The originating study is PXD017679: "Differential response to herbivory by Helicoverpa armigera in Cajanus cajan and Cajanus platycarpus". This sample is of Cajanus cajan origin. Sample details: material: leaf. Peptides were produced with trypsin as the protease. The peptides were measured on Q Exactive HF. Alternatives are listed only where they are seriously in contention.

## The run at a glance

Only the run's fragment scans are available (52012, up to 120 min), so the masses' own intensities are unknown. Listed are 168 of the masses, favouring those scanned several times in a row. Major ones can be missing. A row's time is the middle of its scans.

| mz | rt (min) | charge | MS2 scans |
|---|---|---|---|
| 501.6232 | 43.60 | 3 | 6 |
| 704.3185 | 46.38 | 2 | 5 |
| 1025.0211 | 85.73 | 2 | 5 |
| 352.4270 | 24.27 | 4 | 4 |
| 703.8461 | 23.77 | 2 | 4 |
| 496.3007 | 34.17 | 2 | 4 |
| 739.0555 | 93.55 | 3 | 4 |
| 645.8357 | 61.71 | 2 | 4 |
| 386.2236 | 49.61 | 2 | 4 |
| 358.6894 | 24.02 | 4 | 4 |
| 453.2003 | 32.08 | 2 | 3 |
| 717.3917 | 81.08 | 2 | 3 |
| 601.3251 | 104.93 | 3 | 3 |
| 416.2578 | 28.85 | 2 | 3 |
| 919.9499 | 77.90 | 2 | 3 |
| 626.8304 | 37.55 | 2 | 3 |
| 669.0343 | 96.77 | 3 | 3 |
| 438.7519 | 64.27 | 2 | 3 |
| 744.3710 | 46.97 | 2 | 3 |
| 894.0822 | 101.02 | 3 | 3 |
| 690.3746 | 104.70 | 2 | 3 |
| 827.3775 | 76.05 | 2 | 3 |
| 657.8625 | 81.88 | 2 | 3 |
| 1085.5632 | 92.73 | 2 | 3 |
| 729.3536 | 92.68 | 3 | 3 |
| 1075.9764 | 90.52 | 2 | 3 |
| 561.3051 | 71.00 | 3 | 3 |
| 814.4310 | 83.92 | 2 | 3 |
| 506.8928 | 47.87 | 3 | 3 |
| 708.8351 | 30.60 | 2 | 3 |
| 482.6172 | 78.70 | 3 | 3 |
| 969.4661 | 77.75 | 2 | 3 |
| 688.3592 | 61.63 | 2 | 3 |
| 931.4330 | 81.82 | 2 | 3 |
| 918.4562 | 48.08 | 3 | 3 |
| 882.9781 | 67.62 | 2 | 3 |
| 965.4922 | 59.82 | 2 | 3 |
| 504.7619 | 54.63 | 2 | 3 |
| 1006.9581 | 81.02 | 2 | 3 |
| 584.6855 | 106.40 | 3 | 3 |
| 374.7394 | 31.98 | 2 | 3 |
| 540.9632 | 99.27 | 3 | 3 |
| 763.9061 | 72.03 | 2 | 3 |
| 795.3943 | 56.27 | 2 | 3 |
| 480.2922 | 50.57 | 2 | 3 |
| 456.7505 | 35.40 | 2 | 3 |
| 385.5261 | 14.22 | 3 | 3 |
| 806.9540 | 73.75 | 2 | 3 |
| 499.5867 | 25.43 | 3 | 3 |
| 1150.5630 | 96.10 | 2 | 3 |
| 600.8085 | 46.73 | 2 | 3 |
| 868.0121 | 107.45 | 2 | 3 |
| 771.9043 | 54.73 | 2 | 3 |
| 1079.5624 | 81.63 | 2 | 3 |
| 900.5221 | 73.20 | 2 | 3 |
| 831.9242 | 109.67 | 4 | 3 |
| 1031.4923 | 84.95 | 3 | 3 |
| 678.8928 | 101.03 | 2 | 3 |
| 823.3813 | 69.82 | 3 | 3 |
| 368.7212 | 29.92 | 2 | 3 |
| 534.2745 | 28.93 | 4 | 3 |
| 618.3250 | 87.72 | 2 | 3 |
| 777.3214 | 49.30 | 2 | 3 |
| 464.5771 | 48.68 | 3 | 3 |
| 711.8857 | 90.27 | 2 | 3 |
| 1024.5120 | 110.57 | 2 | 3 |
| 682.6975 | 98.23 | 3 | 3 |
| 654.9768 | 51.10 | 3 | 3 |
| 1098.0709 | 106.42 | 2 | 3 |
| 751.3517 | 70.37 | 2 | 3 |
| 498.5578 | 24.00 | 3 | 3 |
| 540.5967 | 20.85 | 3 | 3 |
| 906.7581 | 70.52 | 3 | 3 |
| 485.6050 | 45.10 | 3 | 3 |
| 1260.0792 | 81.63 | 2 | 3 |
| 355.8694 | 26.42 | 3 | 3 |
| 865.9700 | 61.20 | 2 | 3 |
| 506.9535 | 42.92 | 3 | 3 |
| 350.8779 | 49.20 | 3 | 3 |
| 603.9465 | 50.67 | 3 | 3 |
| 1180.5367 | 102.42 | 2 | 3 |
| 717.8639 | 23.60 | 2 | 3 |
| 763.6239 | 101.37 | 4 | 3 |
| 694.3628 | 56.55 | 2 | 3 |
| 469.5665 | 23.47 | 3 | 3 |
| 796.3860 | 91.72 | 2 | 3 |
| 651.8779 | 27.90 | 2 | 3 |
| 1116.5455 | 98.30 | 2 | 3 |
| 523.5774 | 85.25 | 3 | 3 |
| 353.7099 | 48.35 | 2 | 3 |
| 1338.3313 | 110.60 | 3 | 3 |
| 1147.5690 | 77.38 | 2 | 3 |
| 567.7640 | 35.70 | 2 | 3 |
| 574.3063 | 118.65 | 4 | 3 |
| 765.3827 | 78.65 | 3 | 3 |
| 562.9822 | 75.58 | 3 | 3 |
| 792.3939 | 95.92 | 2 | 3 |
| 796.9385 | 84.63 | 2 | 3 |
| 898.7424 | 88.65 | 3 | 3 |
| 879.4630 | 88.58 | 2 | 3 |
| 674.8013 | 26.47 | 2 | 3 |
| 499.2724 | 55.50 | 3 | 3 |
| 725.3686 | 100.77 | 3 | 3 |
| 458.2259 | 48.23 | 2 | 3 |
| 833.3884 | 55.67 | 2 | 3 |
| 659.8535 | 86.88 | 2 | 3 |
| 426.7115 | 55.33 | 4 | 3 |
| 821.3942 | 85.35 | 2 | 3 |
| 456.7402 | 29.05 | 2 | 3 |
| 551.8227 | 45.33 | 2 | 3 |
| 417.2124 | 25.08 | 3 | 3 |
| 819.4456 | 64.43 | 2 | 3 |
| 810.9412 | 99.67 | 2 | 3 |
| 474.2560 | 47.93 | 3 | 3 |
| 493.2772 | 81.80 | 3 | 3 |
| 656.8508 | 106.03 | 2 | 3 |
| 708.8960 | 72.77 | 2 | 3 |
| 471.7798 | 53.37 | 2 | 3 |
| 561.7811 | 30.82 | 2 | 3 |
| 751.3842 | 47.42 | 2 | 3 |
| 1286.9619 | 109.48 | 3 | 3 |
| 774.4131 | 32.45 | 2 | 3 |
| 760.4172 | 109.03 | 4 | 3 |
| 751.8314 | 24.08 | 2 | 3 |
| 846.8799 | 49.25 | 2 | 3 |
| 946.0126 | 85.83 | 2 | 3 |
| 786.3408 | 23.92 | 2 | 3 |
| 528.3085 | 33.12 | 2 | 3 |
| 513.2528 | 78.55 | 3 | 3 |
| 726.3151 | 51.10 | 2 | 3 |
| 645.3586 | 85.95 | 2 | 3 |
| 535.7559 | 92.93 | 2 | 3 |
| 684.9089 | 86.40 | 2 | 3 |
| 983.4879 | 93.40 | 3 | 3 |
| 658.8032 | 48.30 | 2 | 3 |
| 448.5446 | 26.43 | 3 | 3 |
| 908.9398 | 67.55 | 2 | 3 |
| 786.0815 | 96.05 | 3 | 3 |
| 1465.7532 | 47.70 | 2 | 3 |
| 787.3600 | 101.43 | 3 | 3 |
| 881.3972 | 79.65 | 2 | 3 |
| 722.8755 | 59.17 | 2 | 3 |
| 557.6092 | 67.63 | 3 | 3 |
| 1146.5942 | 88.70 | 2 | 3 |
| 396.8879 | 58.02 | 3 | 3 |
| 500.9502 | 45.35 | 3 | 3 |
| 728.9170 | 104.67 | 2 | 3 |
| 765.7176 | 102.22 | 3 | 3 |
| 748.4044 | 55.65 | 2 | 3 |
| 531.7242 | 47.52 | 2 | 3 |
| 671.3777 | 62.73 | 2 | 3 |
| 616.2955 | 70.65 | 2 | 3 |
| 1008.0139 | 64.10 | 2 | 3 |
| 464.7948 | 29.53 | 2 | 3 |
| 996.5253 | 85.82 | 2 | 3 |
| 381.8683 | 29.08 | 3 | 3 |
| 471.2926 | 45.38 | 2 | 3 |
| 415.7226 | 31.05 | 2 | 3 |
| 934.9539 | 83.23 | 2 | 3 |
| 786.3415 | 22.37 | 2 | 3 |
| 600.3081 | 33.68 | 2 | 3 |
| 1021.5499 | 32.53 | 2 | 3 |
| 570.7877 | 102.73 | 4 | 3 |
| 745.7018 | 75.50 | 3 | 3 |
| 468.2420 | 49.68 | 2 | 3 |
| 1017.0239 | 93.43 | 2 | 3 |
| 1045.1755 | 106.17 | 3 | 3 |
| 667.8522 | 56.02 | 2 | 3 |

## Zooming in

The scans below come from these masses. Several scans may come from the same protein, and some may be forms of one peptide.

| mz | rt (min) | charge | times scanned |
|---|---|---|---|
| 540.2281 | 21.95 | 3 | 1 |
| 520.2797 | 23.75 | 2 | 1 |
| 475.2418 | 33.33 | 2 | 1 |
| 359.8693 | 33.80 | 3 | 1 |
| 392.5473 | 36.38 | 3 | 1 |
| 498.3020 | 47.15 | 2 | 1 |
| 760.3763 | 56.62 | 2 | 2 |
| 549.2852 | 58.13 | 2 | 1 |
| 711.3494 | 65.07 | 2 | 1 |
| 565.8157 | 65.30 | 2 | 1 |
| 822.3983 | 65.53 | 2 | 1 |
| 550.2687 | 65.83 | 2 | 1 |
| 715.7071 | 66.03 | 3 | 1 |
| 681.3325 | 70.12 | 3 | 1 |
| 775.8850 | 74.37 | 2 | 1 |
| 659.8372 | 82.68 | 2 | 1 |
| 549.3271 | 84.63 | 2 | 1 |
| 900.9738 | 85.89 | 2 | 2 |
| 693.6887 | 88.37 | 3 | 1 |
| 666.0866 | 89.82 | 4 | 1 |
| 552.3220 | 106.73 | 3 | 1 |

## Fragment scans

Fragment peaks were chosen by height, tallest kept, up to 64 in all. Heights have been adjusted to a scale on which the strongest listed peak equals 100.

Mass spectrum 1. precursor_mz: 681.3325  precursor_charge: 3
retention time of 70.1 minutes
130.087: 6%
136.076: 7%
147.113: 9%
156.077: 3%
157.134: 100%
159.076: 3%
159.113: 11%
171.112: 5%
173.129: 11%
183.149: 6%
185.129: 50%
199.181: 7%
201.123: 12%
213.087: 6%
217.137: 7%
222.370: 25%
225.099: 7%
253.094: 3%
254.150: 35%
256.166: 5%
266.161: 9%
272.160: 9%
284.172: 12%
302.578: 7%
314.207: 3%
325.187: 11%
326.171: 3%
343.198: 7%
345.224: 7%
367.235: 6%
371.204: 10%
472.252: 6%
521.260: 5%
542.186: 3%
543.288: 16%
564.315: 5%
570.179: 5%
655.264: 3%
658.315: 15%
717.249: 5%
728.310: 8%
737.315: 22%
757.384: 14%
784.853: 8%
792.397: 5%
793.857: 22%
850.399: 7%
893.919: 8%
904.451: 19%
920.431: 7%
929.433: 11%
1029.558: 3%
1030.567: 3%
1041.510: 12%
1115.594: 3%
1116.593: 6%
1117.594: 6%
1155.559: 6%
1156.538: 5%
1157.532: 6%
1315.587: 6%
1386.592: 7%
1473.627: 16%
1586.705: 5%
Peptide call: AIASLLSDDDHFVDATSHK
Match confidence: confident
Source protein: Uncharacterized protein (KK1_025960, A0A151SBV5)
Labelled peaks:
mz,ion
147.11,y1
284.17,y2
371.20,y3
472.25,y4
543.29,y5
658.32,y6
757.38,y7
904.45,y8
1041.51,y9
521.26,y9^2
1156.54,y10
1386.59,y12
1473.63,y13
737.32,y13^2
1586.71,y14
793.86,y14^2
850.40,y15^2
893.92,y16^2
929.43,y17^2
185.13,b2
256.17,b3
343.20,b4
130.09,y1-NH3
266.16,y2-H2O
728.31,y13-H2O^2
784.85,y14-H2O^2
920.43,y17-H2O^2
325.19,b4-H2O
157.13,a2
159.08,internal AS
173.13,internal SL-CO
201.12,internal SL
225.10,internal SH
253.09,internal DH
254.15,internal IAS-H2O
272.16,internal IAS
314.21,internal SLL
1157.53,y10+i

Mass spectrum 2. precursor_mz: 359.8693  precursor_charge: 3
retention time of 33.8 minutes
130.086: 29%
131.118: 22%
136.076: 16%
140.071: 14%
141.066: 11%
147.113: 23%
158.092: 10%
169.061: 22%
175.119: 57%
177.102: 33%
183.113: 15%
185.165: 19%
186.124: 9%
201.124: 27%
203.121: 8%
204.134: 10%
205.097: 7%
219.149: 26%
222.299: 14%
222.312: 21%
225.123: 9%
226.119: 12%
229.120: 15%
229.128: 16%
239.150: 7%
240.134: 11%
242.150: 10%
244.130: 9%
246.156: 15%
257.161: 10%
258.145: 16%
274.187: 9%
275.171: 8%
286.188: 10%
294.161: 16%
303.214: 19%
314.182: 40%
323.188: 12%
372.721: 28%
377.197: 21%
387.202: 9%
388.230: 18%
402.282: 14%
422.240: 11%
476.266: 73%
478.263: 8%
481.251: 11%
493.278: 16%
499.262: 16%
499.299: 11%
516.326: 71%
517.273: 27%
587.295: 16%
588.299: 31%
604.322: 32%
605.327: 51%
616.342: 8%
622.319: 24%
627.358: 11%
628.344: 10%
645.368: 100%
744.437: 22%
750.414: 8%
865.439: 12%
Peptide call: VLDKEAFQK
Match confidence: probable
Source protein: Uncharacterized protein (KK1_034150, A0A151RPD6)
Labelled peaks:
mz,ion
147.11,y1
275.17,y2
422.24,y3
493.28,y4
622.32,y5
750.41,y6
865.44,y7
130.09,y1-NH3
257.16,y2-H2O
258.15,y2-NH3
481.25,y8-NH3^2
185.17,a2

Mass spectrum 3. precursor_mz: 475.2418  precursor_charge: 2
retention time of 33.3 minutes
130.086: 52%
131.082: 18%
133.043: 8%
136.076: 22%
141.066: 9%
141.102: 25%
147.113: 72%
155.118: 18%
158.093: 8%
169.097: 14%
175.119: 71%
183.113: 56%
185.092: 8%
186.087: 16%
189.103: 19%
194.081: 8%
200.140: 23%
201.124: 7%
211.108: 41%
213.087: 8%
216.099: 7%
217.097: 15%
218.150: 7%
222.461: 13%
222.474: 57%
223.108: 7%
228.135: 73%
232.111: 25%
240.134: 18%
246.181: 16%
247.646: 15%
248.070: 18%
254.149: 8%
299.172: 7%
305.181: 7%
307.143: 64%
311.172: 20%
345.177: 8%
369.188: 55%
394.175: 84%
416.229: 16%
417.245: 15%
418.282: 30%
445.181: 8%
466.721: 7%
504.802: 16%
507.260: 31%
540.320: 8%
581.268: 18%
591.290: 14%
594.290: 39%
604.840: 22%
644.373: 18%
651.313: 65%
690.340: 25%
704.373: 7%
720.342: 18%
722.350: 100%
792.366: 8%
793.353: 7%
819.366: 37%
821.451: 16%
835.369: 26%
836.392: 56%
Peptide call: LNAGSLSC[Carbamidomethyl]K
Match confidence: confident
Source protein: Uncharacterized protein (KK1_034150, A0A151RPD6)
Labelled peaks:
mz,ion
147.11,y1
307.14,y2
394.18,y3
507.26,y4
594.29,y5
651.31,y6
722.35,y7
836.39,y8
228.14,b2
299.17,b3
130.09,y1-NH3
819.37,y8-NH3
211.11,b2-NH3
200.14,a2
158.09,internal NA-CO
183.11,internal SL-H2O
186.09,internal NA
201.12,internal SL
216.10,internal AGS
248.07,internal SC[Carbamidomethyl]
345.18,internal GSLS
133.04,Imm-C(cam)

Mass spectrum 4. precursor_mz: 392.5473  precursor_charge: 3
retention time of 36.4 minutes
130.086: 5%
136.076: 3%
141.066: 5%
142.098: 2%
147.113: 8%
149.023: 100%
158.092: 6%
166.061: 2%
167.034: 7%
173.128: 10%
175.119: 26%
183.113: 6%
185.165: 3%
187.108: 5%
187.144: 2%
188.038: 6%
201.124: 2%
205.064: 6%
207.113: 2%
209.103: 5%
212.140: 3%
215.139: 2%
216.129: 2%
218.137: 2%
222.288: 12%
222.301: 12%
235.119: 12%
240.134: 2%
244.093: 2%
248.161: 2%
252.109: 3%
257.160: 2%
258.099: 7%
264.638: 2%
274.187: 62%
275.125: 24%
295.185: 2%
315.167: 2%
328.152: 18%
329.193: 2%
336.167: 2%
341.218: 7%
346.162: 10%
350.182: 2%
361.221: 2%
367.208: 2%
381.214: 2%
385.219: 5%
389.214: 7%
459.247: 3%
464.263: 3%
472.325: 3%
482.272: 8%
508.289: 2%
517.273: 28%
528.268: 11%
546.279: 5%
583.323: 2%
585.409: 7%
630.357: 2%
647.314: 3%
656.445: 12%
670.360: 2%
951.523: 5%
Peptide call: HHALSLGADVR
Match confidence: confident
Source protein: Phytochrome B (KK1_038196, A0A151RD73)
Labelled peaks:
mz,ion
175.12,y1
274.19,y2
389.21,y3
517.27,y5
630.36,y6
275.13,b2
346.16,b3
459.25,b4
546.28,b5
158.09,y1-NH3
257.16,y2-NH3
328.15,b3-H2O
528.27,b5-H2O
264.64,b5-H2O^2
244.09,internal GAD

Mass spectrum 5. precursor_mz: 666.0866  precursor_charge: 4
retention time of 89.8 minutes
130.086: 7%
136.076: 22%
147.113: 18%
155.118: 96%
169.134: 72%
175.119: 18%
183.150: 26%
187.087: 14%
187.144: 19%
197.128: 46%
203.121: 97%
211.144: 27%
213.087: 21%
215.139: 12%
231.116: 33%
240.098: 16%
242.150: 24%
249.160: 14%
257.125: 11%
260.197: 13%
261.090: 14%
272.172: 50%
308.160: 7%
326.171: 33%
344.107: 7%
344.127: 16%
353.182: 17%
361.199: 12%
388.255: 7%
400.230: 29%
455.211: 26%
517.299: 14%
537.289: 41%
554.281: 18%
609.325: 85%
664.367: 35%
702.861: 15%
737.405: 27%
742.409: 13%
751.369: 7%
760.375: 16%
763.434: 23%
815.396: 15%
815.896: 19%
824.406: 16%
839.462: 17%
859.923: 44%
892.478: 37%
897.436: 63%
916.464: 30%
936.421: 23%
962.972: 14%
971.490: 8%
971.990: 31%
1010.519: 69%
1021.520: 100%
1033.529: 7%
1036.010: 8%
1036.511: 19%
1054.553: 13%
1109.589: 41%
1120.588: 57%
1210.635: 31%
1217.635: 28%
Peptide call: VMETLQQLAQDGHTVIC[Carbamidomethyl]SIHQPR
Match confidence: confident
Source protein: ABC transporter G family member 7 (KK1_008088, A0A151U7T0)
Labelled peaks:
mz,ion
175.12,y1
272.17,y2
400.23,y3
537.29,y4
737.41,y6
897.44,y7
1010.52,y8
1109.59,y9
1210.64,y10
702.86,y12^2
760.38,y13^2
824.41,y14^2
859.92,y15^2
916.46,y16^2
231.12,b2
962.97,b17^2
751.37,y13-H2O^2
815.40,y14-H2O^2
815.90,y14-NH3^2
971.49,y17-H2O^2
971.99,y17-NH3^2
1036.01,y18-NH3^2
203.12,a2
Apparently also in the isolation window: IPVEEVFEQLK (2+, m/z 665.87): y1 147.11, b2 211.14, y2 260.20, y3 388.26, y4 517.30, y5 664.37, y6 763.43, y7 892.48, y8 1021.52, y9 1120.59, y10 1217.64

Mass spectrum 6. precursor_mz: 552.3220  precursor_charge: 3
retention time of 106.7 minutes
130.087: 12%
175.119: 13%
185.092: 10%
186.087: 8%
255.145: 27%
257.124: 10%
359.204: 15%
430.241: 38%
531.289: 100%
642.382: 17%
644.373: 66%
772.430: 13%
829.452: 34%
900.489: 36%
Peptide call: TTLLNVLAGQLTASPR
Match confidence: confident
Source protein: ABC transporter G family member 7 (KK1_008088, A0A151U7T0)
Labelled peaks:
mz,ion
175.12,y1
359.20,y3
430.24,y4
531.29,y5
644.37,y6
772.43,y7
829.45,y8
900.49,y9
642.38,b6
255.15,y2-NH3
185.09,b2-H2O
186.09,internal GQ
257.12,internal AGQ

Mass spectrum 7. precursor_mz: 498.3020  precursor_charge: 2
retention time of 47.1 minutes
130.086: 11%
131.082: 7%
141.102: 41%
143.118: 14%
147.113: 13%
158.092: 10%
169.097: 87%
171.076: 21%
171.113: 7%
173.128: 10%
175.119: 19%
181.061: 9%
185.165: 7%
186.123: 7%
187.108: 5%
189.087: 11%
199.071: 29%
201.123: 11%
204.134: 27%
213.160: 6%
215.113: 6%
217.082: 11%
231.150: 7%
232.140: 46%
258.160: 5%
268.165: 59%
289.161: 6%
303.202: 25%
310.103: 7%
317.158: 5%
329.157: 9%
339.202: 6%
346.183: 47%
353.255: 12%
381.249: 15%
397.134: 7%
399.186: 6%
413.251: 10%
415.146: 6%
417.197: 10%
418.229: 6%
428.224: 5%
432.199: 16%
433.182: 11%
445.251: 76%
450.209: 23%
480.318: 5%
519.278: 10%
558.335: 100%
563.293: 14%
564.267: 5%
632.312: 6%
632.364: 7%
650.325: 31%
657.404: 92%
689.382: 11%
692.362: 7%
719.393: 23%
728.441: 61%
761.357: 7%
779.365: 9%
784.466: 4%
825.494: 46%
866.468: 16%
Peptide call: VAPAVIVGGGR
Match confidence: confident
Source protein: Uncharacterized protein (KK1_034150, A0A151RPD6)
Labelled peaks:
mz,ion
175.12,y1
232.14,y2
289.16,y3
346.18,y4
445.25,y5
558.34,y6
657.40,y7
728.44,y8
825.49,y9
413.25,y9^2
171.11,b2
268.17,b3
339.20,b4
158.09,y1-NH3
215.11,y2-NH3
329.16,y4-NH3
428.22,y5-NH3
143.12,a2
141.10,internal AP-CO
169.10,internal AP
185.17,internal VI-CO
213.16,internal VI
381.25,internal PAVI
480.32,internal PAVIV

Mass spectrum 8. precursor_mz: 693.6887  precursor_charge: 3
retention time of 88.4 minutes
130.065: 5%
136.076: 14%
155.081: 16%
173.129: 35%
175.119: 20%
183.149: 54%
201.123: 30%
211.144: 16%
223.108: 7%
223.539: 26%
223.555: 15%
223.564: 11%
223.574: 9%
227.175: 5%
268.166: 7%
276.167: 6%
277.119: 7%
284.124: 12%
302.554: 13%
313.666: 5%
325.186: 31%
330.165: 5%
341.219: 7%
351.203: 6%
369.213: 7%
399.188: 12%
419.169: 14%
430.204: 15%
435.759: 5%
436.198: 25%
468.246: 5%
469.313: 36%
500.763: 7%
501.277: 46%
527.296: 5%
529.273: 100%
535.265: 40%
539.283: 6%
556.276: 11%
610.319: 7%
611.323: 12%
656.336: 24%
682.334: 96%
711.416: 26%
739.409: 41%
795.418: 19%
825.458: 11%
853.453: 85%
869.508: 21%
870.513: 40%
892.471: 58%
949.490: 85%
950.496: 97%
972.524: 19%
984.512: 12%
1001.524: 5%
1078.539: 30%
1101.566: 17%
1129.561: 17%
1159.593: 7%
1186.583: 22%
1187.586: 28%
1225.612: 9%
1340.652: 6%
Peptide call: RGESVPLNFEGPIFVC[Carbamidomethyl]TR isolated at M+1
Match confidence: confident
Source protein: Uncharacterized protein (KK1_034150, A0A151RPD6)
Labelled peaks:
mz,ion
175.12,y1
276.17,y2
436.20,y3
535.27,y4
682.33,y5
795.42,y6
892.47,y7
949.49,y8
1078.54,y9
1225.61,y10
430.20,b4
529.27,b5
313.67,b6^2
739.41,b7
853.45,b8
500.76,b9^2
1129.56,b10
1186.58,b11
419.17,y3-NH3
556.28,b10-H2O^2
501.28,a5
711.42,a7
825.46,a8
1101.57,a10
155.08,internal GP
183.15,internal PL-CO
211.14,internal PL
268.17,internal GPI
277.12,internal FE
284.12,internal EGP
325.19,internal PLN
950.50,y8+i
1187.59,b11+i

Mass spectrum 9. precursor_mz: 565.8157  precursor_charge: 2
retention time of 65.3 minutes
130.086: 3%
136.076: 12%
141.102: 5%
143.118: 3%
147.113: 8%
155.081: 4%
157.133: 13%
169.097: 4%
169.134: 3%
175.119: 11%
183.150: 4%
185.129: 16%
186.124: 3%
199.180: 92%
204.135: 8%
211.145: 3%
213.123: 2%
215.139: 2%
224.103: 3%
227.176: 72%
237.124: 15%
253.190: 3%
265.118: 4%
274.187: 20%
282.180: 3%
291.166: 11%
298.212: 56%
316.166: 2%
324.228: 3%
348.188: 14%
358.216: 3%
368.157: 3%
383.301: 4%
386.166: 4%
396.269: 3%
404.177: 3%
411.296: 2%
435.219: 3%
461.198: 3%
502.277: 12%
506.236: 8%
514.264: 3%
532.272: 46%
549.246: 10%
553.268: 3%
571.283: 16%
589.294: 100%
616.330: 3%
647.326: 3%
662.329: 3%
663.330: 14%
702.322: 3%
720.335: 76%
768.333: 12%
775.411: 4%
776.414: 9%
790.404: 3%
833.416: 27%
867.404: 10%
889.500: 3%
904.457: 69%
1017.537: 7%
Peptide call: LLALMGPSGSGK
Match confidence: confident
Source protein: ABC transporter G family member 7 (KK1_008088, A0A151U7T0)
Labelled peaks:
mz,ion
147.11,y1
204.14,y2
291.17,y3
348.19,y4
435.22,y5
532.27,y6
589.29,y7
720.34,y8
833.42,y9
904.46,y10
1017.54,y11
227.18,b2
298.21,b3
411.30,b4
130.09,y1-NH3
186.12,y2-H2O
514.26,y6-H2O
571.28,y7-H2O
702.32,y8-H2O
199.18,a2
383.30,a4
155.08,internal GP
157.13,internal LA-CO
185.13,internal LA
316.17,internal ALM
386.17,internal PSGSG

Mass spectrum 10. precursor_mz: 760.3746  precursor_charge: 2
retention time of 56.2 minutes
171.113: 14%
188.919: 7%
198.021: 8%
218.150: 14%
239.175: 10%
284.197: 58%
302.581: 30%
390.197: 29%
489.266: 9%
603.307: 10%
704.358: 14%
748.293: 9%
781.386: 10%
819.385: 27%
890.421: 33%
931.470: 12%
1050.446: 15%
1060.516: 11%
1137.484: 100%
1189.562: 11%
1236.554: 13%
Peptide call: LGLVSC[Carbamidomethyl]ADTNVGDAK
Match confidence: confident
Source protein: ABC transporter G family member 7 (KK1_008088, A0A151U7T0)
Labelled peaks:
mz,ion
218.15,y2
390.20,y4
489.27,y5
603.31,y6
704.36,y7
819.39,y8
890.42,y9
1050.45,y10
1137.48,y11
1236.55,y12
171.11,b2
284.20,b3

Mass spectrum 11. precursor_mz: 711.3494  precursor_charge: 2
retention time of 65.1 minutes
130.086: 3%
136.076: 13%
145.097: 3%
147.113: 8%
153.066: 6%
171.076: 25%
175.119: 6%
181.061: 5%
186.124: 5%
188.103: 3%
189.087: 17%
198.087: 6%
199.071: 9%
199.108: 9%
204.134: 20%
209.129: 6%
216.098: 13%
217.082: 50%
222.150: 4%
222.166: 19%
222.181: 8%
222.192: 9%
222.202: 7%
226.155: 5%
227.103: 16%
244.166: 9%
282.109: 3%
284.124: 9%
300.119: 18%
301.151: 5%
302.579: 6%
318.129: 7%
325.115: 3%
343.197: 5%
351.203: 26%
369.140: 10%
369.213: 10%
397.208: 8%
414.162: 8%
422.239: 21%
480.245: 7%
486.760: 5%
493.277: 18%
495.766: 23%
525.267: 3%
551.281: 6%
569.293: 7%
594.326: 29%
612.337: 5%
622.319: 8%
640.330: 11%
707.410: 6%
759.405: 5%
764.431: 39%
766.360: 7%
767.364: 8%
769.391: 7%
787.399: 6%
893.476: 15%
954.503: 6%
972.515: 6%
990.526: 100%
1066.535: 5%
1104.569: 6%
Peptide call: TDTNPEGLTAAFGK
Match confidence: confident
Source protein: Uncharacterized protein (KK1_034150, A0A151RPD6)
Labelled peaks:
mz,ion
147.11,y1
204.13,y2
351.20,y3
422.24,y4
493.28,y5
594.33,y6
707.41,y7
764.43,y8
893.48,y9
990.53,y10
495.77,y10^2
1104.57,y11
217.08,b2
318.13,b3
130.09,y1-NH3
186.12,y2-H2O
972.52,y10-H2O
486.76,y10-H2O^2
199.07,b2-H2O
300.12,b3-H2O
414.16,b4-H2O
189.09,a2
188.10,internal TN-CO
198.09,internal TN-H2O
199.11,internal PE-CO
216.10,internal TN
227.10,internal PE
284.12,internal PEG
343.20,internal GLTA
397.21,internal PEGL
569.29,internal PEGLTA

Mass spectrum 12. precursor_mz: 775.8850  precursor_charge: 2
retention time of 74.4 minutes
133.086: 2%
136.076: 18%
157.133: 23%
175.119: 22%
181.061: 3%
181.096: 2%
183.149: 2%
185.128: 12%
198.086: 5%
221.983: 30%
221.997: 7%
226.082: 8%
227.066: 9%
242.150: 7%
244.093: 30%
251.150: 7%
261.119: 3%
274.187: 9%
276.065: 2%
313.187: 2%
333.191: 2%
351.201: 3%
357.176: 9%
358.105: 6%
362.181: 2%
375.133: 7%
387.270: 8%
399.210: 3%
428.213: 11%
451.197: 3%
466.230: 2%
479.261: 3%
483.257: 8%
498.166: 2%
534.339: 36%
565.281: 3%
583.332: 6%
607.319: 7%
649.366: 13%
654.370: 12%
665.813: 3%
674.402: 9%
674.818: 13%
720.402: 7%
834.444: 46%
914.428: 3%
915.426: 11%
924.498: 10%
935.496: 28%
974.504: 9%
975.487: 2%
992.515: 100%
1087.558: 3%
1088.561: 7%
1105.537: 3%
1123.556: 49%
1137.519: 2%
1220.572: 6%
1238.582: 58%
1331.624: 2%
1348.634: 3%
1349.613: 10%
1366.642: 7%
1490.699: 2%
Peptide call: ALQDMGTGQDFLVR
Match confidence: confident
Source protein: Uncharacterized protein (KK1_034150, A0A151RPD6)
Labelled peaks:
mz,ion
175.12,y1
274.19,y2
387.27,y3
534.34,y4
649.37,y5
834.44,y7
935.50,y8
992.52,y9
1123.56,y10
1238.58,y11
1366.64,y12
185.13,b2
313.19,b3
428.21,b4
974.50,y9-H2O
975.49,y9-NH3
1105.54,y10-H2O
1220.57,y11-H2O
1348.63,y12-H2O
1349.61,y12-NH3
674.82,y12-H2O^2
157.13,a2
242.15,internal LQ
244.09,internal QD
357.18,internal LQD
375.13,internal QDM

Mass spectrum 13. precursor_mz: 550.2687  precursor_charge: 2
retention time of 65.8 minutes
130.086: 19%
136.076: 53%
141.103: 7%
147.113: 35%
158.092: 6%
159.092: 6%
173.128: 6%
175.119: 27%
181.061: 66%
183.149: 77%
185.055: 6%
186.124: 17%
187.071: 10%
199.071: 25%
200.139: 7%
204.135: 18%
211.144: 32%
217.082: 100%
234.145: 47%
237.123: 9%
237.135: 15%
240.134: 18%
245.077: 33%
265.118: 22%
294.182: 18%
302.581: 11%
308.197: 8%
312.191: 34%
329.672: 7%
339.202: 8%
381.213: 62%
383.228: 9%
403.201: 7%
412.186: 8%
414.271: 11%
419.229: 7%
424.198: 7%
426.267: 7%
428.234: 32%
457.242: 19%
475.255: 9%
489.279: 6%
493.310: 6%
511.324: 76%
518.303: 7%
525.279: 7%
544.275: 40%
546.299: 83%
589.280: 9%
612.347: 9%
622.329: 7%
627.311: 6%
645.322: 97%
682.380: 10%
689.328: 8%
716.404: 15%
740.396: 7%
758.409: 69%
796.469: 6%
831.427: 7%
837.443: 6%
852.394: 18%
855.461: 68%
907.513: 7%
Peptide call: DEPLTYFSK
Match confidence: confident
Source protein: ABC transporter G family member 7 (KK1_008088, A0A151U7T0)
Labelled peaks:
mz,ion
147.11,y1
234.15,y2
381.21,y3
544.28,y4
645.32,y5
758.41,y6
855.46,y7
428.23,y7^2
245.08,b2
130.09,y1-NH3
627.31,y5-H2O
740.40,y6-H2O
837.44,y7-H2O
419.23,y7-H2O^2
217.08,a2
183.15,internal PL-CO
211.14,internal PL
237.12,internal TY-CO
265.12,internal TY
294.18,internal PLT-H2O
312.19,internal PLT
412.19,internal TYF
475.26,internal PLTY
136.08,Imm-Y

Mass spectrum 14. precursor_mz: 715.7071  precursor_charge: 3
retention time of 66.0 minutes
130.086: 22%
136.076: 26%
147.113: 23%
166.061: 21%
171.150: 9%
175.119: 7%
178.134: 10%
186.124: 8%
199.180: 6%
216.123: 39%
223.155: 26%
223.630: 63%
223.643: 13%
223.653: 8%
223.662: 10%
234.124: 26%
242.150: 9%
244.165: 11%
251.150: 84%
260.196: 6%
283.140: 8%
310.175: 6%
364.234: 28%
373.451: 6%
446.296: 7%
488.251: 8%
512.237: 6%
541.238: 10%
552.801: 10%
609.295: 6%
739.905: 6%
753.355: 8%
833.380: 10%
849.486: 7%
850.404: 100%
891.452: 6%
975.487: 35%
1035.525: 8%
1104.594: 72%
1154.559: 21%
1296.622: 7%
Peptide call: LHLSGVLEFNGKPGSNNAYK
Match confidence: probable
Source protein: ABC transporter G family member 7 (KK1_008088, A0A151U7T0)
Labelled peaks:
mz,ion
147.11,y1
310.18,y2
609.30,y5
753.36,y7
850.40,y8
1035.53,y10
1296.62,y12
891.45,y17^2
251.15,b2
364.23,b3
849.49,b8
130.09,y1-NH3
833.38,y8-NH3
223.16,a2
186.12,internal GK
541.24,internal PGSNNA
136.08,Imm-Y

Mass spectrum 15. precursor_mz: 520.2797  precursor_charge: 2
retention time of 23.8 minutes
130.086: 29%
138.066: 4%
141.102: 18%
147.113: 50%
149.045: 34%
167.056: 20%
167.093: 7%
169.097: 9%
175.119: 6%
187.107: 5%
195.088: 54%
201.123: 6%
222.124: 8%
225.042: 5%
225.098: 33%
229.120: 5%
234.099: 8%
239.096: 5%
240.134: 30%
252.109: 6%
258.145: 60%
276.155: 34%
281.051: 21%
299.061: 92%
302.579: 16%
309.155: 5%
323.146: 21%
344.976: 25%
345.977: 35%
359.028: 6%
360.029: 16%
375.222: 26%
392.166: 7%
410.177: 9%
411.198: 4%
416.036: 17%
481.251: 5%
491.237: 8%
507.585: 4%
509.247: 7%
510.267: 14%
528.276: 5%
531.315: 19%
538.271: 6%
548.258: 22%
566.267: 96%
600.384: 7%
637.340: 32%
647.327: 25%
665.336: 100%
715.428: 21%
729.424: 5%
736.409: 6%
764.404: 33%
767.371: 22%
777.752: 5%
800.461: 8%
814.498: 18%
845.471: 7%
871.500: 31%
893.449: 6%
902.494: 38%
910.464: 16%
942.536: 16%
Peptide call: HGGASVGVVEK
Match confidence: confident
Source protein: Uncharacterized protein (KK1_034150, A0A151RPD6)
Labelled peaks:
mz,ion
147.11,y1
276.16,y2
375.22,y3
531.32,y5
845.47,y9
902.49,y10
195.09,b2
252.11,b3
323.15,b4
410.18,b5
509.25,b6
566.27,b7
665.34,b8
764.40,b9
893.45,b10
130.09,y1-NH3
258.15,y2-H2O
234.10,b3-H2O
392.17,b5-H2O
491.24,b6-H2O
548.26,b7-H2O
647.33,b8-H2O
167.09,a2
481.25,a6
538.27,a7
637.34,a8
736.41,a9
169.10,internal SV-H2O
187.11,internal SV
201.12,internal VE-CO
229.12,internal VE

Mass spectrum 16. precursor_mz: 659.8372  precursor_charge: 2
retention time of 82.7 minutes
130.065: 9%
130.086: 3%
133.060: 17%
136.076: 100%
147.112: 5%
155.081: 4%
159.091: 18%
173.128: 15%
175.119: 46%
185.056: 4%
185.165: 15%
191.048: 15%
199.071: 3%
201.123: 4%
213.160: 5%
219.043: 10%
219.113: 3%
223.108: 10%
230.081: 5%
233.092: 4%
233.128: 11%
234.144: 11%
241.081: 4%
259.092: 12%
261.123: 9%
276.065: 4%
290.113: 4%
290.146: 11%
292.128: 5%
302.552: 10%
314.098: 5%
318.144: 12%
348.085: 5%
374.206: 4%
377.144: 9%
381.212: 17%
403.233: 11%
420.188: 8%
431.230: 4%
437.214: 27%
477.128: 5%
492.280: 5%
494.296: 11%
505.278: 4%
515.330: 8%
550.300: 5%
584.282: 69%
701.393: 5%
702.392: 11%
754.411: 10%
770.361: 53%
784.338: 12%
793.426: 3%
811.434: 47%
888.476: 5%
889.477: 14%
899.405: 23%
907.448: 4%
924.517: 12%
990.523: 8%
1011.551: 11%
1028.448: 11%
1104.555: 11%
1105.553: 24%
Peptide call: GSYSLGPYLFSK
Match confidence: confident
Source protein: ABC transporter G family member 7 (KK1_008088, A0A151U7T0)
Labelled peaks:
mz,ion
147.11,y1
234.14,y2
381.21,y3
494.30,y4
754.41,y6
811.43,y7
924.52,y8
1011.55,y9
130.09,y1-NH3
793.43,y7-H2O
290.11,b3-H2O
377.14,b4-H2O
318.14,internal GPY
374.21,internal PYL
431.23,internal LGPY
136.08,Imm-Y

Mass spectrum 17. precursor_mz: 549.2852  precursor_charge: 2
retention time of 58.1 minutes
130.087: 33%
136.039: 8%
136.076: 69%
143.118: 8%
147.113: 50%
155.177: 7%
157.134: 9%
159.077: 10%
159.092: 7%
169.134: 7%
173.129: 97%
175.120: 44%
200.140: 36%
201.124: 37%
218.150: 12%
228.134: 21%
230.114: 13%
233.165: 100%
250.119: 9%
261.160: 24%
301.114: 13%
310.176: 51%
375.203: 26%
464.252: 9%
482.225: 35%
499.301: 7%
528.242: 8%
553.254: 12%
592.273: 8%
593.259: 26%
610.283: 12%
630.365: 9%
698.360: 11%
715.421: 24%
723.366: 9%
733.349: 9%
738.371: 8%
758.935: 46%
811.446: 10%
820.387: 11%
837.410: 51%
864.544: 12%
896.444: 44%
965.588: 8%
Peptide call: FINIQGDYK
Match confidence: confident
Source protein: Phytochrome B (KK1_038196, A0A151RD73)
Labelled peaks:
mz,ion
147.11,y1
310.18,y2
482.23,y4
610.28,y5
723.37,y6
837.41,y7
261.16,b2
375.20,b3
130.09,y1-NH3
592.27,y5-H2O
593.26,y5-NH3
820.39,y7-NH3
233.17,a2
200.14,internal IN-CO
228.13,internal IN
301.11,internal QGD
136.08,Imm-Y

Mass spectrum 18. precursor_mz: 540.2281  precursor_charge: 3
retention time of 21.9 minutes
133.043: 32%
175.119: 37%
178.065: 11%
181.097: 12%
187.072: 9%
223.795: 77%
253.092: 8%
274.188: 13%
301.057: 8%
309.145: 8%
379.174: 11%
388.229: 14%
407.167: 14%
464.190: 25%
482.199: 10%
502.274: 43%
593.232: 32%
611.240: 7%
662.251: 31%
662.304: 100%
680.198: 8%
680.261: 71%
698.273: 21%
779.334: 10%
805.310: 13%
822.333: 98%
Peptide call: ESAHGESVC[Carbamidomethyl]C[Carbamidomethyl]NNVR
Match confidence: confident
Source protein: Uncharacterized protein (KK1_025960, A0A151SBV5)
Labelled peaks:
mz,ion
175.12,y1
274.19,y2
388.23,y3
502.27,y4
662.30,y5
822.33,y6
482.20,b5
611.24,b6
698.27,b7
805.31,y6-NH3
407.17,b4-H2O
464.19,b5-H2O
593.23,b6-H2O
680.26,b7-H2O
779.33,b8-H2O
187.07,internal GE
133.04,Imm-C(cam)

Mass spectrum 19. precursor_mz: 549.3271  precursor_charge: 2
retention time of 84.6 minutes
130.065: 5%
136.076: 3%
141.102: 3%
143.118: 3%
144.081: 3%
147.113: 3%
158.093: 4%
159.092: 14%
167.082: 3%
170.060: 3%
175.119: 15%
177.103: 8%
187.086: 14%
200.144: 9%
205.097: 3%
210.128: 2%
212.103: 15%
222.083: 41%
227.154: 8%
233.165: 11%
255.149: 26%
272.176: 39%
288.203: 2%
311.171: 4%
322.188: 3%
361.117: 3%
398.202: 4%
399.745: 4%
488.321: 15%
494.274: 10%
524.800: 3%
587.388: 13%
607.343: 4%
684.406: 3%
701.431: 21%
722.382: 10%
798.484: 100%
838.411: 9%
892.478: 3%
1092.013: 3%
Peptide call: WIPNVSLIR
Match confidence: confident
Source protein: ABC transporter G family member 7 (KK1_008088, A0A151U7T0)
Labelled peaks:
mz,ion
175.12,y1
288.20,y2
488.32,y4
587.39,y5
701.43,y6
798.48,y7
399.75,y7^2
158.09,y1-NH3
684.41,y6-NH3
272.18,a2
212.10,internal PN
311.17,internal PNV
398.20,internal PNVS
159.09,Imm-W

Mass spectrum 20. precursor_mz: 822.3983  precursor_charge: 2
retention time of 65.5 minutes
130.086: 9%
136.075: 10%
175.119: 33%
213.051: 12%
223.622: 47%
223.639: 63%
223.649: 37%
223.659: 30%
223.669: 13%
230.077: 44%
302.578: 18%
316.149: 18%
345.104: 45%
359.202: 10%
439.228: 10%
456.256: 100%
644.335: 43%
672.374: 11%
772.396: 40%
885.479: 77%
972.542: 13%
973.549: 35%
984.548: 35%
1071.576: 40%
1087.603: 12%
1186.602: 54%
Peptide call: NDDLDSVLQSTPPSR
Match confidence: confident
Source protein: Uncharacterized protein (KK1_034150, A0A151RPD6)
Labelled peaks:
mz,ion
175.12,y1
359.20,y3
456.26,y4
644.34,y6
772.40,y7
885.48,y8
984.55,y9
1071.58,y10
1186.60,y11
230.08,b2
345.10,b3
439.23,y4-NH3
213.05,b2-NH3
316.15,internal LDS

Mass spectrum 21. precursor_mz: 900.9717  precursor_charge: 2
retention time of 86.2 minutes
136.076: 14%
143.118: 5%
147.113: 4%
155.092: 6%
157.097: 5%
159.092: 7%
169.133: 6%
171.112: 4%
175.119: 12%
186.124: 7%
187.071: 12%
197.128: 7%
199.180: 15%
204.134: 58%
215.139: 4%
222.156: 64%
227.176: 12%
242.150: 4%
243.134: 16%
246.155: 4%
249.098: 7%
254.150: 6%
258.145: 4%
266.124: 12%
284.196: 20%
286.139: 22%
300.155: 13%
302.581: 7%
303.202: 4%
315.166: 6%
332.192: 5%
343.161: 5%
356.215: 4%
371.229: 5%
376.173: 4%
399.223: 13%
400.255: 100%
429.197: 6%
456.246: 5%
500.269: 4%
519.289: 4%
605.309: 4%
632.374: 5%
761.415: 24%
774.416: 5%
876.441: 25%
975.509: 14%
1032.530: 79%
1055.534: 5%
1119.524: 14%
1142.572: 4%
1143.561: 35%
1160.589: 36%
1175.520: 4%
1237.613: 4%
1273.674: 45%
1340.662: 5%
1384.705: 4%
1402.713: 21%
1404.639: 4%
Peptide call: VGELELQGVDELSSVAR
Match confidence: confident
Source protein: Phytochrome B (KK1_038196, A0A151RD73)
Labelled peaks:
mz,ion
175.12,y1
246.16,y2
519.29,y5
632.37,y6
761.42,y7
876.44,y8
975.51,y9
1032.53,y10
1160.59,y11
1273.67,y12
1402.71,y13
157.10,b2
286.14,b3
399.22,b4
1142.57,y11-H2O
1143.56,y11-NH3
1384.71,y13-H2O
258.15,a3
371.23,a4
143.12,internal VA-CO
171.11,internal VA
187.07,internal GE
215.14,internal EL-CO
242.15,internal LQ
243.13,internal EL
300.16,internal GEL
356.22,internal LEL
429.20,internal GELE

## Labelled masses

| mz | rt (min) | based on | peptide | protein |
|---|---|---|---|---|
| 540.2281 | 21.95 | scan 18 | ESAHGESVC[Carbamidomethyl]C[Carbamidomethyl]NNVR | Uncharacterized protein (A0A151SBV5) |
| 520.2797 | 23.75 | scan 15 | HGGASVGVVEK | Uncharacterized protein (A0A151RPD6) |
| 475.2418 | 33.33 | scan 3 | LNAGSLSC[Carbamidomethyl]K | Uncharacterized protein (A0A151RPD6) |
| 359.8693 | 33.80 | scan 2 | VLDKEAFQK | Uncharacterized protein (A0A151RPD6) |
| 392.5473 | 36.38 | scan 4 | HHALSLGADVR | Phytochrome B (A0A151RD73) |
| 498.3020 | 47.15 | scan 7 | VAPAVIVGGGR | Uncharacterized protein (A0A151RPD6) |
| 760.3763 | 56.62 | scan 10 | LGLVSC[Carbamidomethyl]ADTNVGDAK | ABC transporter G family member 7 (A0A151U7T0) |
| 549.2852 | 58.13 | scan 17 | FINIQGDYK | Phytochrome B (A0A151RD73) |
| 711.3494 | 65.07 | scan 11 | TDTNPEGLTAAFGK | Uncharacterized protein (A0A151RPD6) |
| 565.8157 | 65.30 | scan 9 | LLALMGPSGSGK | ABC transporter G family member 7 (A0A151U7T0) |
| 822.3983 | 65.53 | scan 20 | NDDLDSVLQSTPPSR | Uncharacterized protein (A0A151RPD6) |
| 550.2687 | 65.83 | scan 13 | DEPLTYFSK | ABC transporter G family member 7 (A0A151U7T0) |
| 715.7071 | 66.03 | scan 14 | LHLSGVLEFNGKPGSNNAYK | ABC transporter G family member 7 (A0A151U7T0) |
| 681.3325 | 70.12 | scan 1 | AIASLLSDDDHFVDATSHK | Uncharacterized protein (A0A151SBV5) |
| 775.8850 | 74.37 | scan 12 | ALQDMGTGQDFLVR | Uncharacterized protein (A0A151RPD6) |
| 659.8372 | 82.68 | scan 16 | GSYSLGPYLFSK | ABC transporter G family member 7 (A0A151U7T0) |
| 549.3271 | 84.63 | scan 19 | WIPNVSLIR | ABC transporter G family member 7 (A0A151U7T0) |
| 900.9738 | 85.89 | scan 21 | VGELELQGVDELSSVAR | Phytochrome B (A0A151RD73) |
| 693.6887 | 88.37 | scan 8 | RGESVPLNFEGPIFVC[Carbamidomethyl]TR isolated at M+1 | Uncharacterized protein (A0A151RPD6) |
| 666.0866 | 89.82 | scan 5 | VMETLQQLAQDGHTVIC[Carbamidomethyl]SIHQPR | ABC transporter G family member 7 (A0A151U7T0) |
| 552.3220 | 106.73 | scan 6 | TTLLNVLAGQLTASPR | ABC transporter G family member 7 (A0A151U7T0) |

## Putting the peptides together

- Scans 1 and 18: 2 peptides of Uncharacterized protein (KK1_025960, A0A151SBV5). These scans cover residues 164-182 and 189-202 of its 246 residues.
- Scans 2, 3, 7, 8, 11, 12, 15 and 20: 8 peptides of Uncharacterized protein (KK1_034150, A0A151RPD6). These scans cover residues 13-23, 27-73, 118-131, 140-157 and 176-186 of its 272 residues.
- Scans 4, 17 and 21: 3 peptides of Phytochrome B (KK1_038196, A0A151RD73). These scans cover residues 98-108, 577-593 and 719-727 of its 1100 residues.
- Scans 5, 6, 9, 10, 13, 14, 16 and 19: 8 peptides of ABC transporter G family member 7 (KK1_008088, A0A151U7T0). These scans cover residues 107-154, 202-216, 258-280, 306-314, 484-495 and 588-596 of its 725 residues.